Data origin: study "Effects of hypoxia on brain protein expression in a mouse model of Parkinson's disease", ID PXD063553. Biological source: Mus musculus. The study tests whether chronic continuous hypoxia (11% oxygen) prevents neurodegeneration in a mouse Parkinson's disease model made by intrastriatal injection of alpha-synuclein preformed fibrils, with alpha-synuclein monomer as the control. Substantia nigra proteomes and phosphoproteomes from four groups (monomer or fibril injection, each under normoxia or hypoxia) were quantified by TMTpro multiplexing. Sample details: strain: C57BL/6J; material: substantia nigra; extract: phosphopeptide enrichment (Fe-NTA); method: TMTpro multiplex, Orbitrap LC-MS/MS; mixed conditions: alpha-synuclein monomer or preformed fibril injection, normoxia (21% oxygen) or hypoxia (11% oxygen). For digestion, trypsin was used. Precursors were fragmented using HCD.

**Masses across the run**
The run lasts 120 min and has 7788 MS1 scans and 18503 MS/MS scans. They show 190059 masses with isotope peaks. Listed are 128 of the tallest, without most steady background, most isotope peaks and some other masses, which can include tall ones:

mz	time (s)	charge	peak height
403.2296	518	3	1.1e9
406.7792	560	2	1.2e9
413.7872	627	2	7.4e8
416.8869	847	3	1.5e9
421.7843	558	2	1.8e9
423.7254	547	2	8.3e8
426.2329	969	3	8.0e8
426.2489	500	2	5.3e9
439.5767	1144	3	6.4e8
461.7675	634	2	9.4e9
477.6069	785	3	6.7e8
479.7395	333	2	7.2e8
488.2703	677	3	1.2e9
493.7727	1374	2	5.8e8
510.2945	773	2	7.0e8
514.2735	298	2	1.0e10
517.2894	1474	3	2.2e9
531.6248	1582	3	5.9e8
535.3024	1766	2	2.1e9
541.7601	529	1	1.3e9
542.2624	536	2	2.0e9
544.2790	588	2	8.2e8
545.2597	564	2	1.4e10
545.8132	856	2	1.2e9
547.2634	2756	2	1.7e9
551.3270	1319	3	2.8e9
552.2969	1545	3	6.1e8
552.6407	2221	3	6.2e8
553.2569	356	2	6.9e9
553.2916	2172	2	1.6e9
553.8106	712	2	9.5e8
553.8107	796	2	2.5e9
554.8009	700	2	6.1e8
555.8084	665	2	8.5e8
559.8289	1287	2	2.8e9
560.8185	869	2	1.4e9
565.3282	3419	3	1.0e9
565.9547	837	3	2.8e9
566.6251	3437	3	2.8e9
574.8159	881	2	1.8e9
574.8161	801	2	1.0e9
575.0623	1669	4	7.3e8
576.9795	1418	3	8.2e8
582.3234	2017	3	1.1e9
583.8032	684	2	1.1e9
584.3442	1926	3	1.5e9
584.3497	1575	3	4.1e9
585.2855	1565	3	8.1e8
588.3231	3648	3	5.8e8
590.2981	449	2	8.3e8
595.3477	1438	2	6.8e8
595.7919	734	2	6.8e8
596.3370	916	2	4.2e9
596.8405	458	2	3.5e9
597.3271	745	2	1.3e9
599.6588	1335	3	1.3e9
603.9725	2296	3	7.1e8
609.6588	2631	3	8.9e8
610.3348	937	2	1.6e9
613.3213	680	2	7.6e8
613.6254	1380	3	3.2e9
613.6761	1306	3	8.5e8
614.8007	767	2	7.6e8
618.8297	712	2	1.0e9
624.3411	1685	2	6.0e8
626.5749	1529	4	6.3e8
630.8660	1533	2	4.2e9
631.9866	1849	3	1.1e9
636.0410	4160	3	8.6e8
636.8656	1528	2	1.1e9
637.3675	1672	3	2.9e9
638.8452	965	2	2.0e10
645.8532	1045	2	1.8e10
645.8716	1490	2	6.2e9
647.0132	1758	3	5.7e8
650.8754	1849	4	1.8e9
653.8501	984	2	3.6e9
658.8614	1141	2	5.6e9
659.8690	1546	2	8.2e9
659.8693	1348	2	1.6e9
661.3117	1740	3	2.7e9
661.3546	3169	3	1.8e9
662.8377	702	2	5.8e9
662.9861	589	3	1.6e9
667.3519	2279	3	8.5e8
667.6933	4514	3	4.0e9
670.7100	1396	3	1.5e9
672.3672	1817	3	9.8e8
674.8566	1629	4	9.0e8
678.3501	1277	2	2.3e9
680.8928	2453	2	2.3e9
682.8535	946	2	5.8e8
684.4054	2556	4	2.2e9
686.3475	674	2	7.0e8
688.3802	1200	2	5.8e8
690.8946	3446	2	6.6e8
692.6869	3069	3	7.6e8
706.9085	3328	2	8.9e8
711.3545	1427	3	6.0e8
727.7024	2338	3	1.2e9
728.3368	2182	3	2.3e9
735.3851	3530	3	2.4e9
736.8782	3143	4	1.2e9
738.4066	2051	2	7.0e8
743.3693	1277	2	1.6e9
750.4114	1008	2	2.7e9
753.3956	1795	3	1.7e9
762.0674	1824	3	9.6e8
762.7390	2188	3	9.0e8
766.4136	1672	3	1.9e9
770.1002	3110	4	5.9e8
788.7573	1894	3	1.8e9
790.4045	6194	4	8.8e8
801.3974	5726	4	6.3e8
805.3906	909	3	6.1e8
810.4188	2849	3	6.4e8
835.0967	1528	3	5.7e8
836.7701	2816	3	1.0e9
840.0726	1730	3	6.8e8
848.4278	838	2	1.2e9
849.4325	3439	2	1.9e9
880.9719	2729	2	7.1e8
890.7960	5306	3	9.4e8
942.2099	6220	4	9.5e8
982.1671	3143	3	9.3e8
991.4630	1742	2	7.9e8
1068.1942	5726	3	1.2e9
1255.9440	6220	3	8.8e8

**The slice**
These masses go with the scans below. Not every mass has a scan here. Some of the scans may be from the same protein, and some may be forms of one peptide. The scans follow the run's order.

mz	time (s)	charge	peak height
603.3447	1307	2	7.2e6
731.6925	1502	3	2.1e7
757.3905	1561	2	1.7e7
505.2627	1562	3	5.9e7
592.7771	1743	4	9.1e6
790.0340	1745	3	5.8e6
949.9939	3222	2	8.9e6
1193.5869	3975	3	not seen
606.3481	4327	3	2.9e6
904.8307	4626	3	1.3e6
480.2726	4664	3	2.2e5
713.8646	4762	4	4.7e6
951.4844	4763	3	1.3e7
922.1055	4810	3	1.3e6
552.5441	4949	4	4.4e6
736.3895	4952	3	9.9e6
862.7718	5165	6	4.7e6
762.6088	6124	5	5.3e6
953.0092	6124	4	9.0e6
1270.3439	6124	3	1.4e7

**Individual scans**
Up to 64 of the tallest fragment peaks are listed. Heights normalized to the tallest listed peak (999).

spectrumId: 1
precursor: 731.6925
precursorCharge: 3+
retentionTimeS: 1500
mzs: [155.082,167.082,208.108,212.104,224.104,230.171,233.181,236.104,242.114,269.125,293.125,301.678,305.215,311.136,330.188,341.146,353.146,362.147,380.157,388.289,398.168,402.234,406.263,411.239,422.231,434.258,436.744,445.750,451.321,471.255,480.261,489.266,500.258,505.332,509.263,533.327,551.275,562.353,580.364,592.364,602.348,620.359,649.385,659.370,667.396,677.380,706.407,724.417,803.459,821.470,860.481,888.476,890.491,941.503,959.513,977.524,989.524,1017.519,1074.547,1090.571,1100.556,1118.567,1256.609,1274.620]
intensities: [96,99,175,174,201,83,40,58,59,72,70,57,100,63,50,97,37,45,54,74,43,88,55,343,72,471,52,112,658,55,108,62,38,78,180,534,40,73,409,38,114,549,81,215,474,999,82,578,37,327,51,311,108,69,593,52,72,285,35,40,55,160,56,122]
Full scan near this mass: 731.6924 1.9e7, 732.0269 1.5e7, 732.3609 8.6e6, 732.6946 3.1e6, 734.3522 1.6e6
Annotated peaks: y1 +K[TMTpro] at 451.321, y2 +E at 580.364, y3 +S at 667.396, y4 +G at 724.417, y5 +P at 821.470, y5 2+ at 411.239, b1 +[TMTpro]-E at 434.258, b2 +V at 533.327, b3 +S at 620.359, b4 +G at 677.380, b6 +PN at 888.476, b7 +E at 1017.519, b8 +T at 1118.567, y2-H2O at 562.353, y3-H2O at 649.385, y4-H2O at 706.407, y5-H2O at 803.459, y5-H2O 2+ at 402.234, y6-H3PO4 at 890.491, y6-H3PO4 2+ at 445.750, y7-H3PO4 at 977.524, y7-H3PO4 2+ at 489.266, b3-H2O at 602.348, b4-H2O at 659.370, b8-H2O at 1100.556, b10-H3PO4 at 1274.620, a1 at 406.263, a2 at 505.332, a3 at 592.364, a6 at 860.481, a7 at 989.524, a8 at 1090.571, int GP at 155.082, int PN at 212.104, int SGP-H2O at 224.104, int SGP at 242.114, int GPN at 269.125, int PNE at 341.146, int GPNE at 398.168, tag ion at 305.215
ID: [TMTpro]-EVSGPNETSS[Phospho]PGSEK[TMTpro] (confidence 98%)
From: SRC kinase signaling inhibitor 1 (Srcin1, Q9QWI6)

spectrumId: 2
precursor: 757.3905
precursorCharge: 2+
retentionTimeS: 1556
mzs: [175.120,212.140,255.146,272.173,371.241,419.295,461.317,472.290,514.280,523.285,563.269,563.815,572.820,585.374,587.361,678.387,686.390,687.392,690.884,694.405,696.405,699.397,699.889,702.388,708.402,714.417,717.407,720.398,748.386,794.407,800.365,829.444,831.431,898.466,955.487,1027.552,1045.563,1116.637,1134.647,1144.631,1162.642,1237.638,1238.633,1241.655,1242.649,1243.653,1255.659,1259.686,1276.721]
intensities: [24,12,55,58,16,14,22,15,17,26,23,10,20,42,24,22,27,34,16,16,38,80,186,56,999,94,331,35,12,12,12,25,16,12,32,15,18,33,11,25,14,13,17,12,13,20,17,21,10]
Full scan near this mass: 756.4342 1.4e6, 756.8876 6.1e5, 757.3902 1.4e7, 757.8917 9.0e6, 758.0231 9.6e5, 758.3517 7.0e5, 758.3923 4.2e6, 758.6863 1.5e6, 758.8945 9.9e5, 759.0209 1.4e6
Annotated peaks: y1 +R at 175.120, y2 +P at 272.173, y3 +V at 371.241, y4 +T at 472.290, y5 +L at 585.374, y6 +E at 714.417, y7 +D at 829.444, b1 +[TMTpro]-R at 461.317, b4 +GS[Phospho]D at 800.365, y2-NH3 at 255.146, y6-H2O at 696.405, y8-H3PO4 at 898.466, y9-H3PO4 at 955.487, b3-H3PO4 at 587.361, b4-H3PO4 at 702.388, b5-H3PO4 at 831.431, b7-H3PO4 at 1045.563, b7-H3PO4 2+ at 523.285, b7-H2O 2+ at 563.269, b8-H3PO4 at 1144.631, b8-H3PO4 2+ at 572.820, prec-H3PO4 2+ at 708.402, prec-H2O 2+ at 748.386
ID: [TMTpro]-RGS[Phospho]DELTVPR (confidence 99%)
From: SRC kinase signaling inhibitor 1 (Srcin1, Q9QWI6)

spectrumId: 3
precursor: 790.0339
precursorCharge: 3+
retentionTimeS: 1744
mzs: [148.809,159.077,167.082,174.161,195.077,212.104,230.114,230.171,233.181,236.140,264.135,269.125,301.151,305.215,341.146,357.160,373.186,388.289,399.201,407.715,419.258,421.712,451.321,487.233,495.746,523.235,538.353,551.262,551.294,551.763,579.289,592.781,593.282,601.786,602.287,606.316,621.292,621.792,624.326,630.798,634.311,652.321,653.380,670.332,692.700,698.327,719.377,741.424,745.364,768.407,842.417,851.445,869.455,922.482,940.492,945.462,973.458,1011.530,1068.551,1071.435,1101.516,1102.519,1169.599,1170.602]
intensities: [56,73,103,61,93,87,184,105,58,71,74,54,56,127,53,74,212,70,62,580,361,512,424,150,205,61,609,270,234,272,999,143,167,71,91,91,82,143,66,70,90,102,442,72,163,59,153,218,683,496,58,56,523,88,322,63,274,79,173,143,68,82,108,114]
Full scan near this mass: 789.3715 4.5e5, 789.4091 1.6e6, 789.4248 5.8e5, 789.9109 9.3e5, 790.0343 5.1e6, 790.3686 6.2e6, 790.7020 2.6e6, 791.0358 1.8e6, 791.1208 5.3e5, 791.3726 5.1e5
Annotated peaks: y1 +K[TMTpro] at 451.321, y2 +S at 538.353, y3 +D at 653.380, y4 +D at 768.407, y5 +T at 869.455, y6 +A at 940.492, y7 +A at 1011.530, y8 +G at 1068.551, y9 +T at 1169.599, b1 +[TMTpro]-N at 419.258, b2 +C[Carbamidomethyl] at 579.289, b6 at 1071.435, y5-H2O at 851.445, y6-H2O at 922.482, b4-H3PO4 at 745.364, b5-H3PO4 at 842.417, b6-H3PO4 at 973.458, b7-H3PO4 at 1101.516, a2 at 551.294, int TG at 159.077, int QT-H2O at 212.104, int QT at 230.114, int TGAA at 301.151, int PMQ at 357.160, tag ion at 305.215, b7-H3PO4 13C at 1102.519, y9 13C at 1170.602
ID: [TMTpro]-NC[Carbamidomethyl]PS[Phospho]PMQTGAATDDSK[TMTpro] (confidence 99%)
From: ELAV-like protein 4 (Elavl4, Q61701)

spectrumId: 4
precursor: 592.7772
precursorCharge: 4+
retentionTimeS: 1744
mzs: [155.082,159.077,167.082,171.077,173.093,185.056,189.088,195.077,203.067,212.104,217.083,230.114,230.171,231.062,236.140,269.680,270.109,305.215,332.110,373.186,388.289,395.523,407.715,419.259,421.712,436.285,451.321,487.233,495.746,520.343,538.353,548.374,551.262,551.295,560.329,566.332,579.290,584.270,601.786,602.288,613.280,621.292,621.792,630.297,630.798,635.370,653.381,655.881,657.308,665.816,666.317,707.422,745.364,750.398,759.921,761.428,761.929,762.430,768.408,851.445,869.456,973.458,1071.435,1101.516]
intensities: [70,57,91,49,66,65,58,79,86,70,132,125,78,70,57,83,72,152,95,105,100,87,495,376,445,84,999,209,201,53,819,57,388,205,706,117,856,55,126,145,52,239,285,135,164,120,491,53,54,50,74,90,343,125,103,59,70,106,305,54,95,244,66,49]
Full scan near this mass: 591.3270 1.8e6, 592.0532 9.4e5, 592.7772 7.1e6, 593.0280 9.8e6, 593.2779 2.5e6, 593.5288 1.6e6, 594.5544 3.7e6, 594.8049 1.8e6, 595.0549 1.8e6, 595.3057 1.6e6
Same neutral mass as scan 3, at another charge and at about the same time. The peaks in common include scan 3's b1, b2, b6, y1, y2, y3, y4 and y5.
Annotated peaks: y1 +K[TMTpro] at 451.321, y2 +S at 538.353, y2 2+ at 269.680, y3 +D at 653.381, y4 +D at 768.408, y5 +T at 869.456, b1 +[TMTpro]-N at 419.259, b2 +C[Carbamidomethyl] at 579.290, b6 at 1071.435, y2-H2O at 520.343, y3-H2O at 635.370, y4-H2O at 750.398, y5-H2O at 851.445, b4-H3PO4 at 745.364, b6-H3PO4 at 973.458, b7-H3PO4 at 1101.516, a2 at 551.295, int AT-H2O at 155.082, int TG at 159.077, int AT at 173.093, int DS-H2O at 185.056, int TD-CO at 189.088, int DS at 203.067, int QT-H2O at 212.104, int TD at 217.083, int QT at 230.114, int DD at 231.062, int TDD at 332.110, tag ion at 305.215
ID: [TMTpro]-NC[Carbamidomethyl]PS[Phospho]PMQTGAATDDSK[TMTpro] (confidence 99%)
From: ELAV-like protein 4 (Elavl4, Q61701)

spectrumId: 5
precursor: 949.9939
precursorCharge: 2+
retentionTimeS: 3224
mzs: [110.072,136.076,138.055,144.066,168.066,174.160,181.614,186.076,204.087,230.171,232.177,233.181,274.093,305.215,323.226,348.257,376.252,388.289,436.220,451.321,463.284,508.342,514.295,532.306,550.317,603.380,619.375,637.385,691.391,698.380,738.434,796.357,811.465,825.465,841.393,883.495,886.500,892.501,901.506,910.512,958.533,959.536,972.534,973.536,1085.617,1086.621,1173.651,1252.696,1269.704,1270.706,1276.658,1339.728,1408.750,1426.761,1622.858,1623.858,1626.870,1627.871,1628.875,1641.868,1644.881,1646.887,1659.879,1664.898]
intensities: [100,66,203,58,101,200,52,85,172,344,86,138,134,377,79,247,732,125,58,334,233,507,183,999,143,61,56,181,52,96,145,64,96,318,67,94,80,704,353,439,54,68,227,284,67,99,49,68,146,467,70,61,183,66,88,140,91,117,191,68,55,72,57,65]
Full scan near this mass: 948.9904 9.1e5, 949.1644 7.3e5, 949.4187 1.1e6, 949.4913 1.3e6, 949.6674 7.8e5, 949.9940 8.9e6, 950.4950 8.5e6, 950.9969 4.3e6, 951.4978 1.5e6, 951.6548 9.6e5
Annotated peaks: y1 +K[TMTpro] at 451.321, y2 +G at 508.342, y3 +E at 637.385, y4 +T at 738.434, y5 +S at 825.465, y6 +F at 972.534, y7 +L at 1085.617, y9 +PS at 1269.704, b1 +[TMTpro]-A at 376.252, b2 +S at 463.284, y3-H2O at 619.375, b3-H3PO4 at 532.306, b5-H2O at 796.357, a1 at 348.257, tag ion at 305.215
ID: [TMTpro]-ASS[Phospho]PSLFSTEGK[TMTpro] (confidence 95%)
From: SH3 domain-containing kinase-binding protein 1 (Sh3kbp1, Q8R550)

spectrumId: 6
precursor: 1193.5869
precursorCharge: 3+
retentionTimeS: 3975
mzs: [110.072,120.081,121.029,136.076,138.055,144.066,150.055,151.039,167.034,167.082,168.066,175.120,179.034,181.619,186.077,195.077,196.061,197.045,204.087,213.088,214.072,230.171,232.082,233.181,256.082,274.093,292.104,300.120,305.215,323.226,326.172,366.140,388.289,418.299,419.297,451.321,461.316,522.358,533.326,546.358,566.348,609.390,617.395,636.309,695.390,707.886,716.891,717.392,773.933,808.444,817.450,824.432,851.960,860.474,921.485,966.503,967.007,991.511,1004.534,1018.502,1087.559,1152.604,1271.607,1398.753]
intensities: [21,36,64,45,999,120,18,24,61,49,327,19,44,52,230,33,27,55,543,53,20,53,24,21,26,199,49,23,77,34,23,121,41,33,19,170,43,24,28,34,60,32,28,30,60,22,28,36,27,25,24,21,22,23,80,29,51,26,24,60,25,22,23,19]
Annotated peaks: y1 +K[TMTpro] at 451.321, y2 +D at 566.348, y3 +E at 695.390, y4 +E at 824.432, y5 +P at 921.485, b1 +[TMTpro]-R at 461.316, b11 2+ at 716.891, b16 2+ at 966.503, y7-H2O at 1087.559, b11-H2O 2+ at 707.886, imm F at 120.081, tag ion at 305.215, b11 2+ 13C at 717.392, b16 2+ 13C at 967.007
ID: [TMTpro]-RPPSQSLTSSSLSSPDIFDS[Phospho]PSPEEDK[TMTpro] (confidence 45%) or [TMTpro]-RPPSQSLTSSSLSSPDIFDSPS[Phospho]PEEDK[TMTpro] (confidence 45%)
The site of the modification is ambiguous.
From: SH3 domain-containing kinase-binding protein 1 (Sh3kbp1, Q8R550)

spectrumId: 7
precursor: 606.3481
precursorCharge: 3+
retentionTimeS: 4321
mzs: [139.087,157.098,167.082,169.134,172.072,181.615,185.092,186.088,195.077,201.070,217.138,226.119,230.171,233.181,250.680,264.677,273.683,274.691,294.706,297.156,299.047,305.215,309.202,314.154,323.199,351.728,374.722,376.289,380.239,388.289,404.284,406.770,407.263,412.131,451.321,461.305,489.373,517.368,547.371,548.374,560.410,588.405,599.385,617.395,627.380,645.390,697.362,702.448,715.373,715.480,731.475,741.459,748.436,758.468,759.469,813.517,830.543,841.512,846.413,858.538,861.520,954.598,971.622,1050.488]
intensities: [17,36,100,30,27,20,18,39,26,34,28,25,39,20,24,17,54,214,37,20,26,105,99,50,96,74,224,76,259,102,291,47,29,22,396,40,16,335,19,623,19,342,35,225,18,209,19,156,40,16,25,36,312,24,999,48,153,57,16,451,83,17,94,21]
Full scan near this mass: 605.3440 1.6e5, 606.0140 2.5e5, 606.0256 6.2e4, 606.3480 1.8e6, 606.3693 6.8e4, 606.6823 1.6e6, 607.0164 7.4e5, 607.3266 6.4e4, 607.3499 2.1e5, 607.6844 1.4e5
Annotated peaks: y1 +K[TMTpro] at 451.321, y2 +P at 548.374, y2 2+ at 274.691, y3 +S[Phospho] at 715.373, y4 +M at 846.413, b1 +[TMTpro]-V at 404.284, b2 +L at 517.368, b3 +A at 588.405, b4 +N at 702.448, b5 +G at 759.469, b6 +V at 858.538, b7 +L at 971.622, y3-H3PO4 at 617.395, y3-H2O at 697.362, y3-H3PO4 2+ at 309.202, y4-H3PO4 at 748.436, y4-H3PO4 2+ at 374.722, y5-H3PO4 at 861.520, b5-H2O at 741.459, b6-NH3 at 841.512, b7-NH3 at 954.598, a1 at 376.289, a2 at 489.373, a3 at 560.410, a5 at 731.475, a6 at 830.543, int GV at 157.098, int NG at 172.072, int AN at 186.088, int MS[Phospho] at 299.047, int LMS[Phospho] at 412.131, tag ion at 305.215
ID: [TMTpro]-VLANGVLMS[Phospho]PK[TMTpro] (confidence 99%)
From: Serine/threonine-protein kinase LMTK3 (Lmtk3, Q5XJV6)

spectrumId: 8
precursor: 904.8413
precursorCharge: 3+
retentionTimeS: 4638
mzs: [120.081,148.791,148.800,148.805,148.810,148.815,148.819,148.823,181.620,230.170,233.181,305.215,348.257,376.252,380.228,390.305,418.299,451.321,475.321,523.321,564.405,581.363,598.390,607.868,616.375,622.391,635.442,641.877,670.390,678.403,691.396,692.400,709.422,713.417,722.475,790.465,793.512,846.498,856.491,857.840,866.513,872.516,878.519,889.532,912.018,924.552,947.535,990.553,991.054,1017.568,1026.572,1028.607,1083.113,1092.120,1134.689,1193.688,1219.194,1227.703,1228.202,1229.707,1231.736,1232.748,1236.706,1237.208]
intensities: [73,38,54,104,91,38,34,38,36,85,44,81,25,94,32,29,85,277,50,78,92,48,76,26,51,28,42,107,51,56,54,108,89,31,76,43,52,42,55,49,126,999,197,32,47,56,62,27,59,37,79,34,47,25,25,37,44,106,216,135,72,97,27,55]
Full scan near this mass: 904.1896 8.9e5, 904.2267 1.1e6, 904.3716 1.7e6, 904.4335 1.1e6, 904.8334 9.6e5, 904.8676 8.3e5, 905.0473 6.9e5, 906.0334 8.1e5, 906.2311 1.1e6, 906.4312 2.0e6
Annotated peaks: y1 +K[TMTpro] at 451.321, y2 +I at 564.405, y3 +A at 635.442, y4 +S at 722.475, y5 +A at 793.512, y6 +M at 924.552, y8 +PI at 1134.689, y9 +P at 1231.736, y9 2+ at 616.375, b1 +[TMTpro]-A at 376.252, b2 +V at 475.321, b4 +SE at 691.396, b5 +V at 790.465, b6 +V at 889.532, b7 2+ +R at 523.321, b7-NH3 at 1028.607, b10-H3PO4 2+ at 641.877, b11-H3PO4 2+ at 692.400, b17-H3PO4 2+ at 990.553, a1 at 348.257, tag ion at 305.215, b17-H3PO4 2+ 13C at 991.054, y9 13C at 1232.748
ID: [TMTpro]-AVSEVVRPAS[Phospho]TPPIMASAIK[TMTpro] (confidence 85%) or [TMTpro]-AVSEVVRPAST[Phospho]PPIMASAIK[TMTpro] (confidence 10%)
The site of the modification is ambiguous.
From: SRC kinase signaling inhibitor 1 (Srcin1, Q9QWI6)

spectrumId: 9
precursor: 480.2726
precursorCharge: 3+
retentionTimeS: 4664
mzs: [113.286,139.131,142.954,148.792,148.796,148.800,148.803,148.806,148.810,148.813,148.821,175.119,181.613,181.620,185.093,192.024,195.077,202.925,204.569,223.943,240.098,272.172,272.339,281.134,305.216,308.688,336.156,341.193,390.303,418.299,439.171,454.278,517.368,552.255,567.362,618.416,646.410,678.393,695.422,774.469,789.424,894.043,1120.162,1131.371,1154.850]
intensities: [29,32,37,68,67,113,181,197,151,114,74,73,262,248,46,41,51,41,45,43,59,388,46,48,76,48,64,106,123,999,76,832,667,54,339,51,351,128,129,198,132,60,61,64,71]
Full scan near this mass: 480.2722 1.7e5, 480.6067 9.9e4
Annotated peaks: y1 +R at 175.119, y2 +P at 272.172, y3 +S[Phospho] at 439.171, y4 +L at 552.255, b1 +[TMTpro]-L at 418.299, b2 +V at 517.368, b3 +E at 646.410, b4 +Q at 774.469, y3-H3PO4 at 341.193, y4-H3PO4 at 454.278, y5-H3PO4 at 567.362, y6-H3PO4 at 695.422, a1 at 390.303, a3 at 618.416, tag ion at 305.216
ID: [TMTpro]-LVEQLLS[Phospho]PR (confidence 99%)
From: Septin (Gm49601, A0A338P6R8)

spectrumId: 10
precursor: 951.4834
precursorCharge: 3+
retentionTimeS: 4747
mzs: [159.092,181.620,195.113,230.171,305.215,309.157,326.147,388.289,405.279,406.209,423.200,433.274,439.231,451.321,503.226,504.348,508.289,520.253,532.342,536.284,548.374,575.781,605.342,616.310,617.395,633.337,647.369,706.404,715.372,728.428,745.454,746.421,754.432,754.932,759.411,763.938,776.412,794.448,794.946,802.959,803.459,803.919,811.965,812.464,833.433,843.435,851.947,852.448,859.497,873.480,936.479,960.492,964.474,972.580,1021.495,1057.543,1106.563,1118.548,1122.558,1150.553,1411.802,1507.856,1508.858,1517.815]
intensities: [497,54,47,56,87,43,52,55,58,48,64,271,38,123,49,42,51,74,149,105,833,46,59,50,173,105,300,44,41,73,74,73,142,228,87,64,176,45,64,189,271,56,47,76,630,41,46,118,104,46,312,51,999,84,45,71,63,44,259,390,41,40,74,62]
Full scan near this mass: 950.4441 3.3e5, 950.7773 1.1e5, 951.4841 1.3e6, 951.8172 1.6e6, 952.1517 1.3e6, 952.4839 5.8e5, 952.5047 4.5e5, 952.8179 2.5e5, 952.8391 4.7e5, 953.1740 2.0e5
Annotated peaks: y1 +K[TMTpro] at 451.321, y2 +P at 548.374, y3 +S[Phospho] at 715.372, y4 +Q at 843.435, y12 2+ at 851.947, b1 +[TMTpro]-Q at 433.274, b2 +V at 532.342, b3 +D at 647.369, b4 +E at 776.412, b5 +G at 833.433, b6 +M at 964.474, b7 +W at 1150.553, y3-H3PO4 at 617.395, y4-H3PO4 at 745.454, y5-H3PO4 at 859.497, y6-H3PO4 at 972.580, y11-H3PO4 at 1507.856, y11-H3PO4 2+ at 754.432, y12-H3PO4 2+ at 802.959, y13-NH3 2+ at 936.479, a1 at 405.279, a2 at 504.348, a7 at 1122.558, int PP at 195.113, int PPN at 309.157, int PNN at 326.147, int PPPN at 406.209, int PPNN at 423.200, int PNNL at 439.231, int PPPNN at 520.253, int PPNNL at 536.284, int PPPNNL at 633.337, imm W at 159.092, tag ion at 305.215, y11-H3PO4 2+ 13C at 754.932, y12-H3PO4 2+ 13C at 803.459
ID: [TMTpro]-QVDEGMWPPPNNLLNQS[Phospho]PK[TMTpro] (confidence 99%)
From: SRC kinase signaling inhibitor 1 (Srcin1, Q9QWI6)

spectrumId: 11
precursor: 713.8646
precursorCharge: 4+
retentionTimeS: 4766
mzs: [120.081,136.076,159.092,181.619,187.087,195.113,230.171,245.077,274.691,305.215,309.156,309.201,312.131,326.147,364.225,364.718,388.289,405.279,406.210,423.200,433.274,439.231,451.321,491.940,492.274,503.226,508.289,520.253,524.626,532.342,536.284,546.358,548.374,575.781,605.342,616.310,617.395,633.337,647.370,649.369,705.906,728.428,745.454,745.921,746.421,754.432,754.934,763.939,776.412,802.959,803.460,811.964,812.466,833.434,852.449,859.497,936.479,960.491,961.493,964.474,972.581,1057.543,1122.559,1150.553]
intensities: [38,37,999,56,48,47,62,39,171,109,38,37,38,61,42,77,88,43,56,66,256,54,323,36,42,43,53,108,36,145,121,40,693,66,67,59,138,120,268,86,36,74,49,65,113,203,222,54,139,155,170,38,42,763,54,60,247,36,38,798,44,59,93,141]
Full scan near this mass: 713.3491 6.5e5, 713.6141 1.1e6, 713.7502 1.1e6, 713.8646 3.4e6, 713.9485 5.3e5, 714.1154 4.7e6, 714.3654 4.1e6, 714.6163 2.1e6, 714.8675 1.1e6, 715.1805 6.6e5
The same neutral mass as scan 10, at another charge and at about the same time. The peaks in common include scan 10's b2, b3, b4, b5, b6, b7, y1 and y2.
Annotated peaks: y1 +K[TMTpro] at 451.321, y2 +P at 548.374, y2 2+ at 274.691, b1 +[TMTpro]-Q at 433.274, b2 +V at 532.342, b3 +D at 647.370, b4 +E at 776.412, b5 +G at 833.434, b6 +M at 964.474, b7 +W at 1150.553, y3-H3PO4 at 617.395, y3-H3PO4 2+ at 309.201, y4-H3PO4 at 745.454, y5-H3PO4 at 859.497, y6-H3PO4 at 972.581, y10-H3PO4 2+ at 705.906, y11-H3PO4 2+ at 754.432, y12-H3PO4 2+ at 802.959, y13-NH3 2+ at 936.479, a1 at 405.279, a7 at 1122.559, int PP at 195.113, int DE at 245.077, int PPN at 309.156, int PNN at 326.147, int PPPN at 406.210, int PPNN at 423.200, int PNNL at 439.231, int PPPNN at 520.253, int PPNNL at 536.284, int PPPNNL at 633.337, int PPNNLL at 649.369, imm W at 159.092, tag ion at 305.215, y11-H3PO4 2+ 13C at 754.934, y12-H3PO4 2+ 13C at 803.460
ID: [TMTpro]-QVDEGMWPPPNNLLNQS[Phospho]PK[TMTpro] (confidence 99%)
From: SRC kinase signaling inhibitor 1 (Srcin1, Q9QWI6)

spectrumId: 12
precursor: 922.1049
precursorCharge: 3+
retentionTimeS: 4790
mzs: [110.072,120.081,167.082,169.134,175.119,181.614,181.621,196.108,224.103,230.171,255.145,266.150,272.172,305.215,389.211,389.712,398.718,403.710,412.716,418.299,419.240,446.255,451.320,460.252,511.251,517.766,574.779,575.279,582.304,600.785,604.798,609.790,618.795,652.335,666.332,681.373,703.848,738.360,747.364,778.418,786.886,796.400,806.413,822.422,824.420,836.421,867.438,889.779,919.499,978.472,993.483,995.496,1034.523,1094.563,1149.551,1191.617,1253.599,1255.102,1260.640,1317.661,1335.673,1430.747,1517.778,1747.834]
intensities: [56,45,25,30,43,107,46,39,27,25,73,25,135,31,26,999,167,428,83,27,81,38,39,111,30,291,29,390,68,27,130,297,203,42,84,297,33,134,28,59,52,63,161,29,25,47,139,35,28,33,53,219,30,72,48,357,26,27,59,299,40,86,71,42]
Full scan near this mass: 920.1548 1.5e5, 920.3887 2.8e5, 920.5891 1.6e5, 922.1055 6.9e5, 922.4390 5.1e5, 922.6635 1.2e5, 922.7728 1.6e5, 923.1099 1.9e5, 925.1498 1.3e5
Annotated peaks: nothing assigned
ID: unassigned

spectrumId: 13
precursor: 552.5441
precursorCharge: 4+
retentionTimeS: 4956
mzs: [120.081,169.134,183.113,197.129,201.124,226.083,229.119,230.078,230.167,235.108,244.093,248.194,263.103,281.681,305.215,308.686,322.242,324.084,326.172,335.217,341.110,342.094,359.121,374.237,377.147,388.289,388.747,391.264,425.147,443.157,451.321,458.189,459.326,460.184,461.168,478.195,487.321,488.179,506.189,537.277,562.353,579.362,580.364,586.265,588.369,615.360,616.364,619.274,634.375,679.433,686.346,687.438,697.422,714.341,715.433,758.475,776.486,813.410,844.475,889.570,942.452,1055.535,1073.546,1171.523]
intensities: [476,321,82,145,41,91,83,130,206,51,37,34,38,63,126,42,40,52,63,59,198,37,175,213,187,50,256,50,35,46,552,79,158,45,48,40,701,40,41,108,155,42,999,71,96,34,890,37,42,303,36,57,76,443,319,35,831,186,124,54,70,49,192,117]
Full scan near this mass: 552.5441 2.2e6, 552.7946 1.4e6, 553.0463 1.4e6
Annotated peaks: y1 +K[TMTpro] at 451.321, y2 +E at 580.364, y3 +V at 679.433, y4 +P at 776.486, y4 2+ at 388.747, y5 +L at 889.570, b3 +[TMTpro]-S[Phospho]IE at 714.341, b4 +V at 813.410, b5 +E at 942.452, b7 +ND at 1171.523, y2-H2O at 562.353, y2-H2O 2+ at 281.681, y4-H2O at 758.475, b2-H3PO4 at 487.321, b3-H3PO4 at 616.364, b4-H3PO4 at 715.433, b5-H3PO4 at 844.475, b7-H3PO4 at 1073.546, a3 at 686.346, int PV-CO at 169.134, int PV at 197.129, int EV-CO at 201.124, int EN-H2O at 226.083, int EV at 229.119, int ND at 230.078, int DF-CO at 235.108, int EN at 244.093, int DF at 263.103, int PVE at 326.172, int END-H2O at 341.110, int END at 359.121, int NDF at 377.147, int VEND at 458.189, int ENDF at 506.189, imm F at 120.081, tag ion at 305.215
ID: [TMTpro]-S[Phospho]IEVENDFLPVEK[TMTpro] (confidence 99%)
From: SH3 domain-containing kinase-binding protein 1 (Sh3kbp1, Q8R550)

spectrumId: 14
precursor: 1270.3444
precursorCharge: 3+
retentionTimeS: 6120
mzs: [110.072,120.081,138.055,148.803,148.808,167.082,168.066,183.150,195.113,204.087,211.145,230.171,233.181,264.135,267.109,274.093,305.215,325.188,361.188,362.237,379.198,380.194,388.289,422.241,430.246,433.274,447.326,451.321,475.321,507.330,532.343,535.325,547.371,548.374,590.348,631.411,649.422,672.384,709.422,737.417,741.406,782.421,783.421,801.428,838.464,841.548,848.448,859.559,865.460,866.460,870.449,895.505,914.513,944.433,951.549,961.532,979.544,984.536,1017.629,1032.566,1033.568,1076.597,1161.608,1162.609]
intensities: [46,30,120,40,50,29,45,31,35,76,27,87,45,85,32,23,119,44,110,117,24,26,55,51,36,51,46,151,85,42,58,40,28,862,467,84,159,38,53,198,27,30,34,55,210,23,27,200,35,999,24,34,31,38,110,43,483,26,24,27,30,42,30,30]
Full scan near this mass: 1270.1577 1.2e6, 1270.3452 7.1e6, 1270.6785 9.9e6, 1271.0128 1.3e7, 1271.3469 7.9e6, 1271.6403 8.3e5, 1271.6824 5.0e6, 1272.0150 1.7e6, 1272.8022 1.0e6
Annotated peaks: y1 +K[TMTpro] at 451.321, y2 +P at 548.374, y3 +T at 649.422, y5 +PL at 859.559, y7 +GT at 1017.629, b1 +[TMTpro]-G at 362.237, b2 +L at 475.321, b3 +D at 590.348, b4 +F at 737.417, b5 +E at 866.460, b6 +I at 979.544, b7 +P at 1076.597, y3-H2O at 631.411, y5-H2O at 841.548, b5-H2O at 848.448, b6-H2O at 961.532, a2 at 447.326, a4 at 709.422, a5 at 838.464, a6 at 951.549, int IP-CO at 183.150, int PP at 195.113, int IP at 211.145, int HE at 267.109, int PLN at 325.188, int LHE at 380.194, int PPLN at 422.241, int PPLNL at 535.325, int PPLNLH at 672.384, imm H at 110.072, imm F at 120.081, tag ion at 305.215
ID: [TMTpro]-GLDFEIPPPS[Phospho]PPLNLHELSGPAEGTPLTPK[TMTpro] (confidence 45%) or [TMTpro]-GLDFEIPPPSPPLNLHELS[Phospho]GPAEGTPLTPK[TMTpro] (confidence 35%) or [TMTpro]-GLDFEIPPPSPPLNLHELSGPAEGT[Phospho]PLTPK[TMTpro] (confidence 10%)
The site of the modification is ambiguous.
From: SRC kinase signaling inhibitor 1 (Srcin1, Q9QWI6)

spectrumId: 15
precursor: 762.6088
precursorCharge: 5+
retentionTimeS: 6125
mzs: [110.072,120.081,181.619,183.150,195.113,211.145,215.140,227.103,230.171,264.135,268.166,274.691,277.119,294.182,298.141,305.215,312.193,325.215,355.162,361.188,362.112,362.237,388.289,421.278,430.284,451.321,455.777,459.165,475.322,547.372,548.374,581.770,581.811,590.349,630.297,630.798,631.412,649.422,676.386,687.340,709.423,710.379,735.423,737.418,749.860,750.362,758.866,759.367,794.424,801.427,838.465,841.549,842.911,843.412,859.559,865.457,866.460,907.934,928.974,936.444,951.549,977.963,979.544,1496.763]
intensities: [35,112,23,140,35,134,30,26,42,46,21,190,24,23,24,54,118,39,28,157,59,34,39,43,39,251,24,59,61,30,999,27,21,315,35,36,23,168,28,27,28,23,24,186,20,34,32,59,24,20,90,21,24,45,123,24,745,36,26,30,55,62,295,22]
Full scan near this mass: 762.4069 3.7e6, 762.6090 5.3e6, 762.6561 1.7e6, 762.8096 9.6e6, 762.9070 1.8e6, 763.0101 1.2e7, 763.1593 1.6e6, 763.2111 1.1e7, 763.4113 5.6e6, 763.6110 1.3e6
Annotated peaks: y1 +K[TMTpro] at 451.321, y2 +P at 548.374, y2 2+ at 274.691, y3 +T at 649.422, y3 2+ at 325.215, y5 +PL at 859.559, y5 2+ at 430.284, b1 +[TMTpro]-G at 362.237, b2 +L at 475.322, b3 +D at 590.349, b4 +F at 737.418, b5 +E at 866.460, b6 +I at 979.544, y3-H2O at 631.412, y5-H2O at 841.549, y5-H2O 2+ at 421.278, a4 at 709.423, a5 at 838.465, a6 at 951.549, int IP-CO at 183.150, int PP at 195.113, int IP at 211.145, int LT at 215.140, int FE at 277.119, int TPL-H2O at 294.182, int PAE at 298.141, int TPL at 312.193, int GPAE at 355.162, int PPS[Phospho] at 362.112, int PPPS[Phospho] at 459.165, imm H at 110.072, imm F at 120.081, tag ion at 305.215
ID: [TMTpro]-GLDFEIPPPS[Phospho]PPLNLHELSGPAEGTPLTPK[TMTpro] (confidence 40%) or [TMTpro]-GLDFEIPPPSPPLNLHELSGPAEGT[Phospho]PLTPK[TMTpro] (confidence 30%) or [TMTpro]-GLDFEIPPPSPPLNLHELS[Phospho]GPAEGTPLTPK[TMTpro] (confidence 15%)
The site of the modification is ambiguous.
From: SRC kinase signaling inhibitor 1 (Srcin1, Q9QWI6)

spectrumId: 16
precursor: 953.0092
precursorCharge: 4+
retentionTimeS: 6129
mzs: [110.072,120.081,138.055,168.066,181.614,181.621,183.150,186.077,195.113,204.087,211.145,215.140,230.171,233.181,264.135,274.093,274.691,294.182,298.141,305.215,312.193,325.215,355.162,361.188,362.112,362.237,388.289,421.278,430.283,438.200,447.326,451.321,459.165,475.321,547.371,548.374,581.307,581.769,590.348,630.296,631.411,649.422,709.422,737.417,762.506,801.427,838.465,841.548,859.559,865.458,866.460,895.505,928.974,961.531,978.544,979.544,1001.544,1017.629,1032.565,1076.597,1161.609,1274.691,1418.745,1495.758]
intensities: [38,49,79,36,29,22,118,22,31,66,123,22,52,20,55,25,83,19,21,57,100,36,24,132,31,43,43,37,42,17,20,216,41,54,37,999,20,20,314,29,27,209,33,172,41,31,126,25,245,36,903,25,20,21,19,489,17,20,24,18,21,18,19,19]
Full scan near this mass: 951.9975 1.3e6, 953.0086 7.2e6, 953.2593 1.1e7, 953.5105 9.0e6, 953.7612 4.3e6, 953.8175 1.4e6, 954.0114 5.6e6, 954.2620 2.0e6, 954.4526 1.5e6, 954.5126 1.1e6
Annotated peaks: y1 +K[TMTpro] at 451.321, y2 +P at 548.374, y2 2+ at 274.691, y3 +T at 649.422, y3 2+ at 325.215, y4 +L at 762.506, y5 +P at 859.559, y5 2+ at 430.283, y7 +GT at 1017.629, b1 +[TMTpro]-G at 362.237, b2 +L at 475.321, b3 +D at 590.348, b4 +F at 737.417, b5 +E at 866.460, b6 +I at 979.544, b7 +P at 1076.597, y3-H2O at 631.411, y5-H2O at 841.548, y5-H2O 2+ at 421.278, b6-H2O at 961.531, a2 at 447.326, a4 at 709.422, a5 at 838.465, int IP-CO at 183.150, int PP at 195.113, int IP at 211.145, int LT at 215.140, int TPL-H2O at 294.182, int PAE at 298.141, int TPL at 312.193, int GPAE at 355.162, int PPS[Phospho] at 362.112, int PPPS[Phospho] at 459.165, imm H at 110.072, imm F at 120.081, tag ion at 305.215
ID: [TMTpro]-GLDFEIPPPS[Phospho]PPLNLHELSGPAEGTPLTPK[TMTpro] (confidence 65%) or [TMTpro]-GLDFEIPPPSPPLNLHELS[Phospho]GPAEGTPLTPK[TMTpro] (confidence 20%) or anything else (confidence 15%)
The site of the modification is ambiguous.
From: SRC kinase signaling inhibitor 1 (Srcin1, Q9QWI6)

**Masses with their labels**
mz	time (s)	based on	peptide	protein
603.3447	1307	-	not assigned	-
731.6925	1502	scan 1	[TMTpro]-EVSGPNETSS[Phospho]PGSEK[TMTpro]	Srcin1
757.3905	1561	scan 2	[TMTpro]-RGS[Phospho]DELTVPR	Srcin1
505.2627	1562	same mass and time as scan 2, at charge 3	[TMTpro]-RGS[Phospho]DELTVPR	Srcin1
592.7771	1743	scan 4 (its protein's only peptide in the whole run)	[TMTpro]-NC[Carbamidomethyl]PS[Phospho]PMQTGAATDDSK[TMTpro]	Elavl4 (rests on one peptide)
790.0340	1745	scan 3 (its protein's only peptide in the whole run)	[TMTpro]-NC[Carbamidomethyl]PS[Phospho]PMQTGAATDDSK[TMTpro]	Elavl4 (rests on one peptide)
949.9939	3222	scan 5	[TMTpro]-ASS[Phospho]PSLFSTEGK[TMTpro]	Sh3kbp1
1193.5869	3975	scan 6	[TMTpro]-RPPSQSLTSSSLSSPDIFDS[Phospho]PSPEEDK[TMTpro] (site uncertain)	Sh3kbp1
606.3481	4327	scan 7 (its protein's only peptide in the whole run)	[TMTpro]-VLANGVLMS[Phospho]PK[TMTpro]	Lmtk3 (rests on one peptide)
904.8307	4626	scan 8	[TMTpro]-AVSEVVRPAS[Phospho]TPPIMASAIK[TMTpro] (site uncertain)	Srcin1
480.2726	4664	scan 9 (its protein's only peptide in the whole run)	[TMTpro]-LVEQLLS[Phospho]PR	Septin (A0A338P6R8) (rests on one peptide)
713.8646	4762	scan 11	[TMTpro]-QVDEGMWPPPNNLLNQS[Phospho]PK[TMTpro]	Srcin1
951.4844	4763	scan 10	[TMTpro]-QVDEGMWPPPNNLLNQS[Phospho]PK[TMTpro]	Srcin1
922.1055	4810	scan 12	not assigned	-
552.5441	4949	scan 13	[TMTpro]-S[Phospho]IEVENDFLPVEK[TMTpro]	Sh3kbp1
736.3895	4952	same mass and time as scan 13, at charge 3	[TMTpro]-S[Phospho]IEVENDFLPVEK[TMTpro]	Sh3kbp1
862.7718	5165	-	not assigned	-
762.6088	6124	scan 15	[TMTpro]-GLDFEIPPPS[Phospho]PPLNLHELSGPAEGTPLTPK[TMTpro] (site uncertain)	Srcin1
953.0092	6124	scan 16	[TMTpro]-GLDFEIPPPS[Phospho]PPLNLHELSGPAEGTPLTPK[TMTpro] (site uncertain)	Srcin1
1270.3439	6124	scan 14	[TMTpro]-GLDFEIPPPS[Phospho]PPLNLHELSGPAEGTPLTPK[TMTpro] (site uncertain)	Srcin1

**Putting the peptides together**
- Scans 1, 2, 8, 10, 11, 14, 15 and 16: 5 peptides of SRC kinase signaling inhibitor 1 (Srcin1, Q9QWI6). These scans cover residues 895-913, 924-953, 1052-1061, 1125-1144 and 1213-1227 of its 1250 residues.
- Scans 5, 6 and 13: 3 peptides of SH3 domain-containing kinase-binding protein 1 (Sh3kbp1, Q8R550). These scans cover residues 274-286, 534-560 and 629-640 of its 709 residues.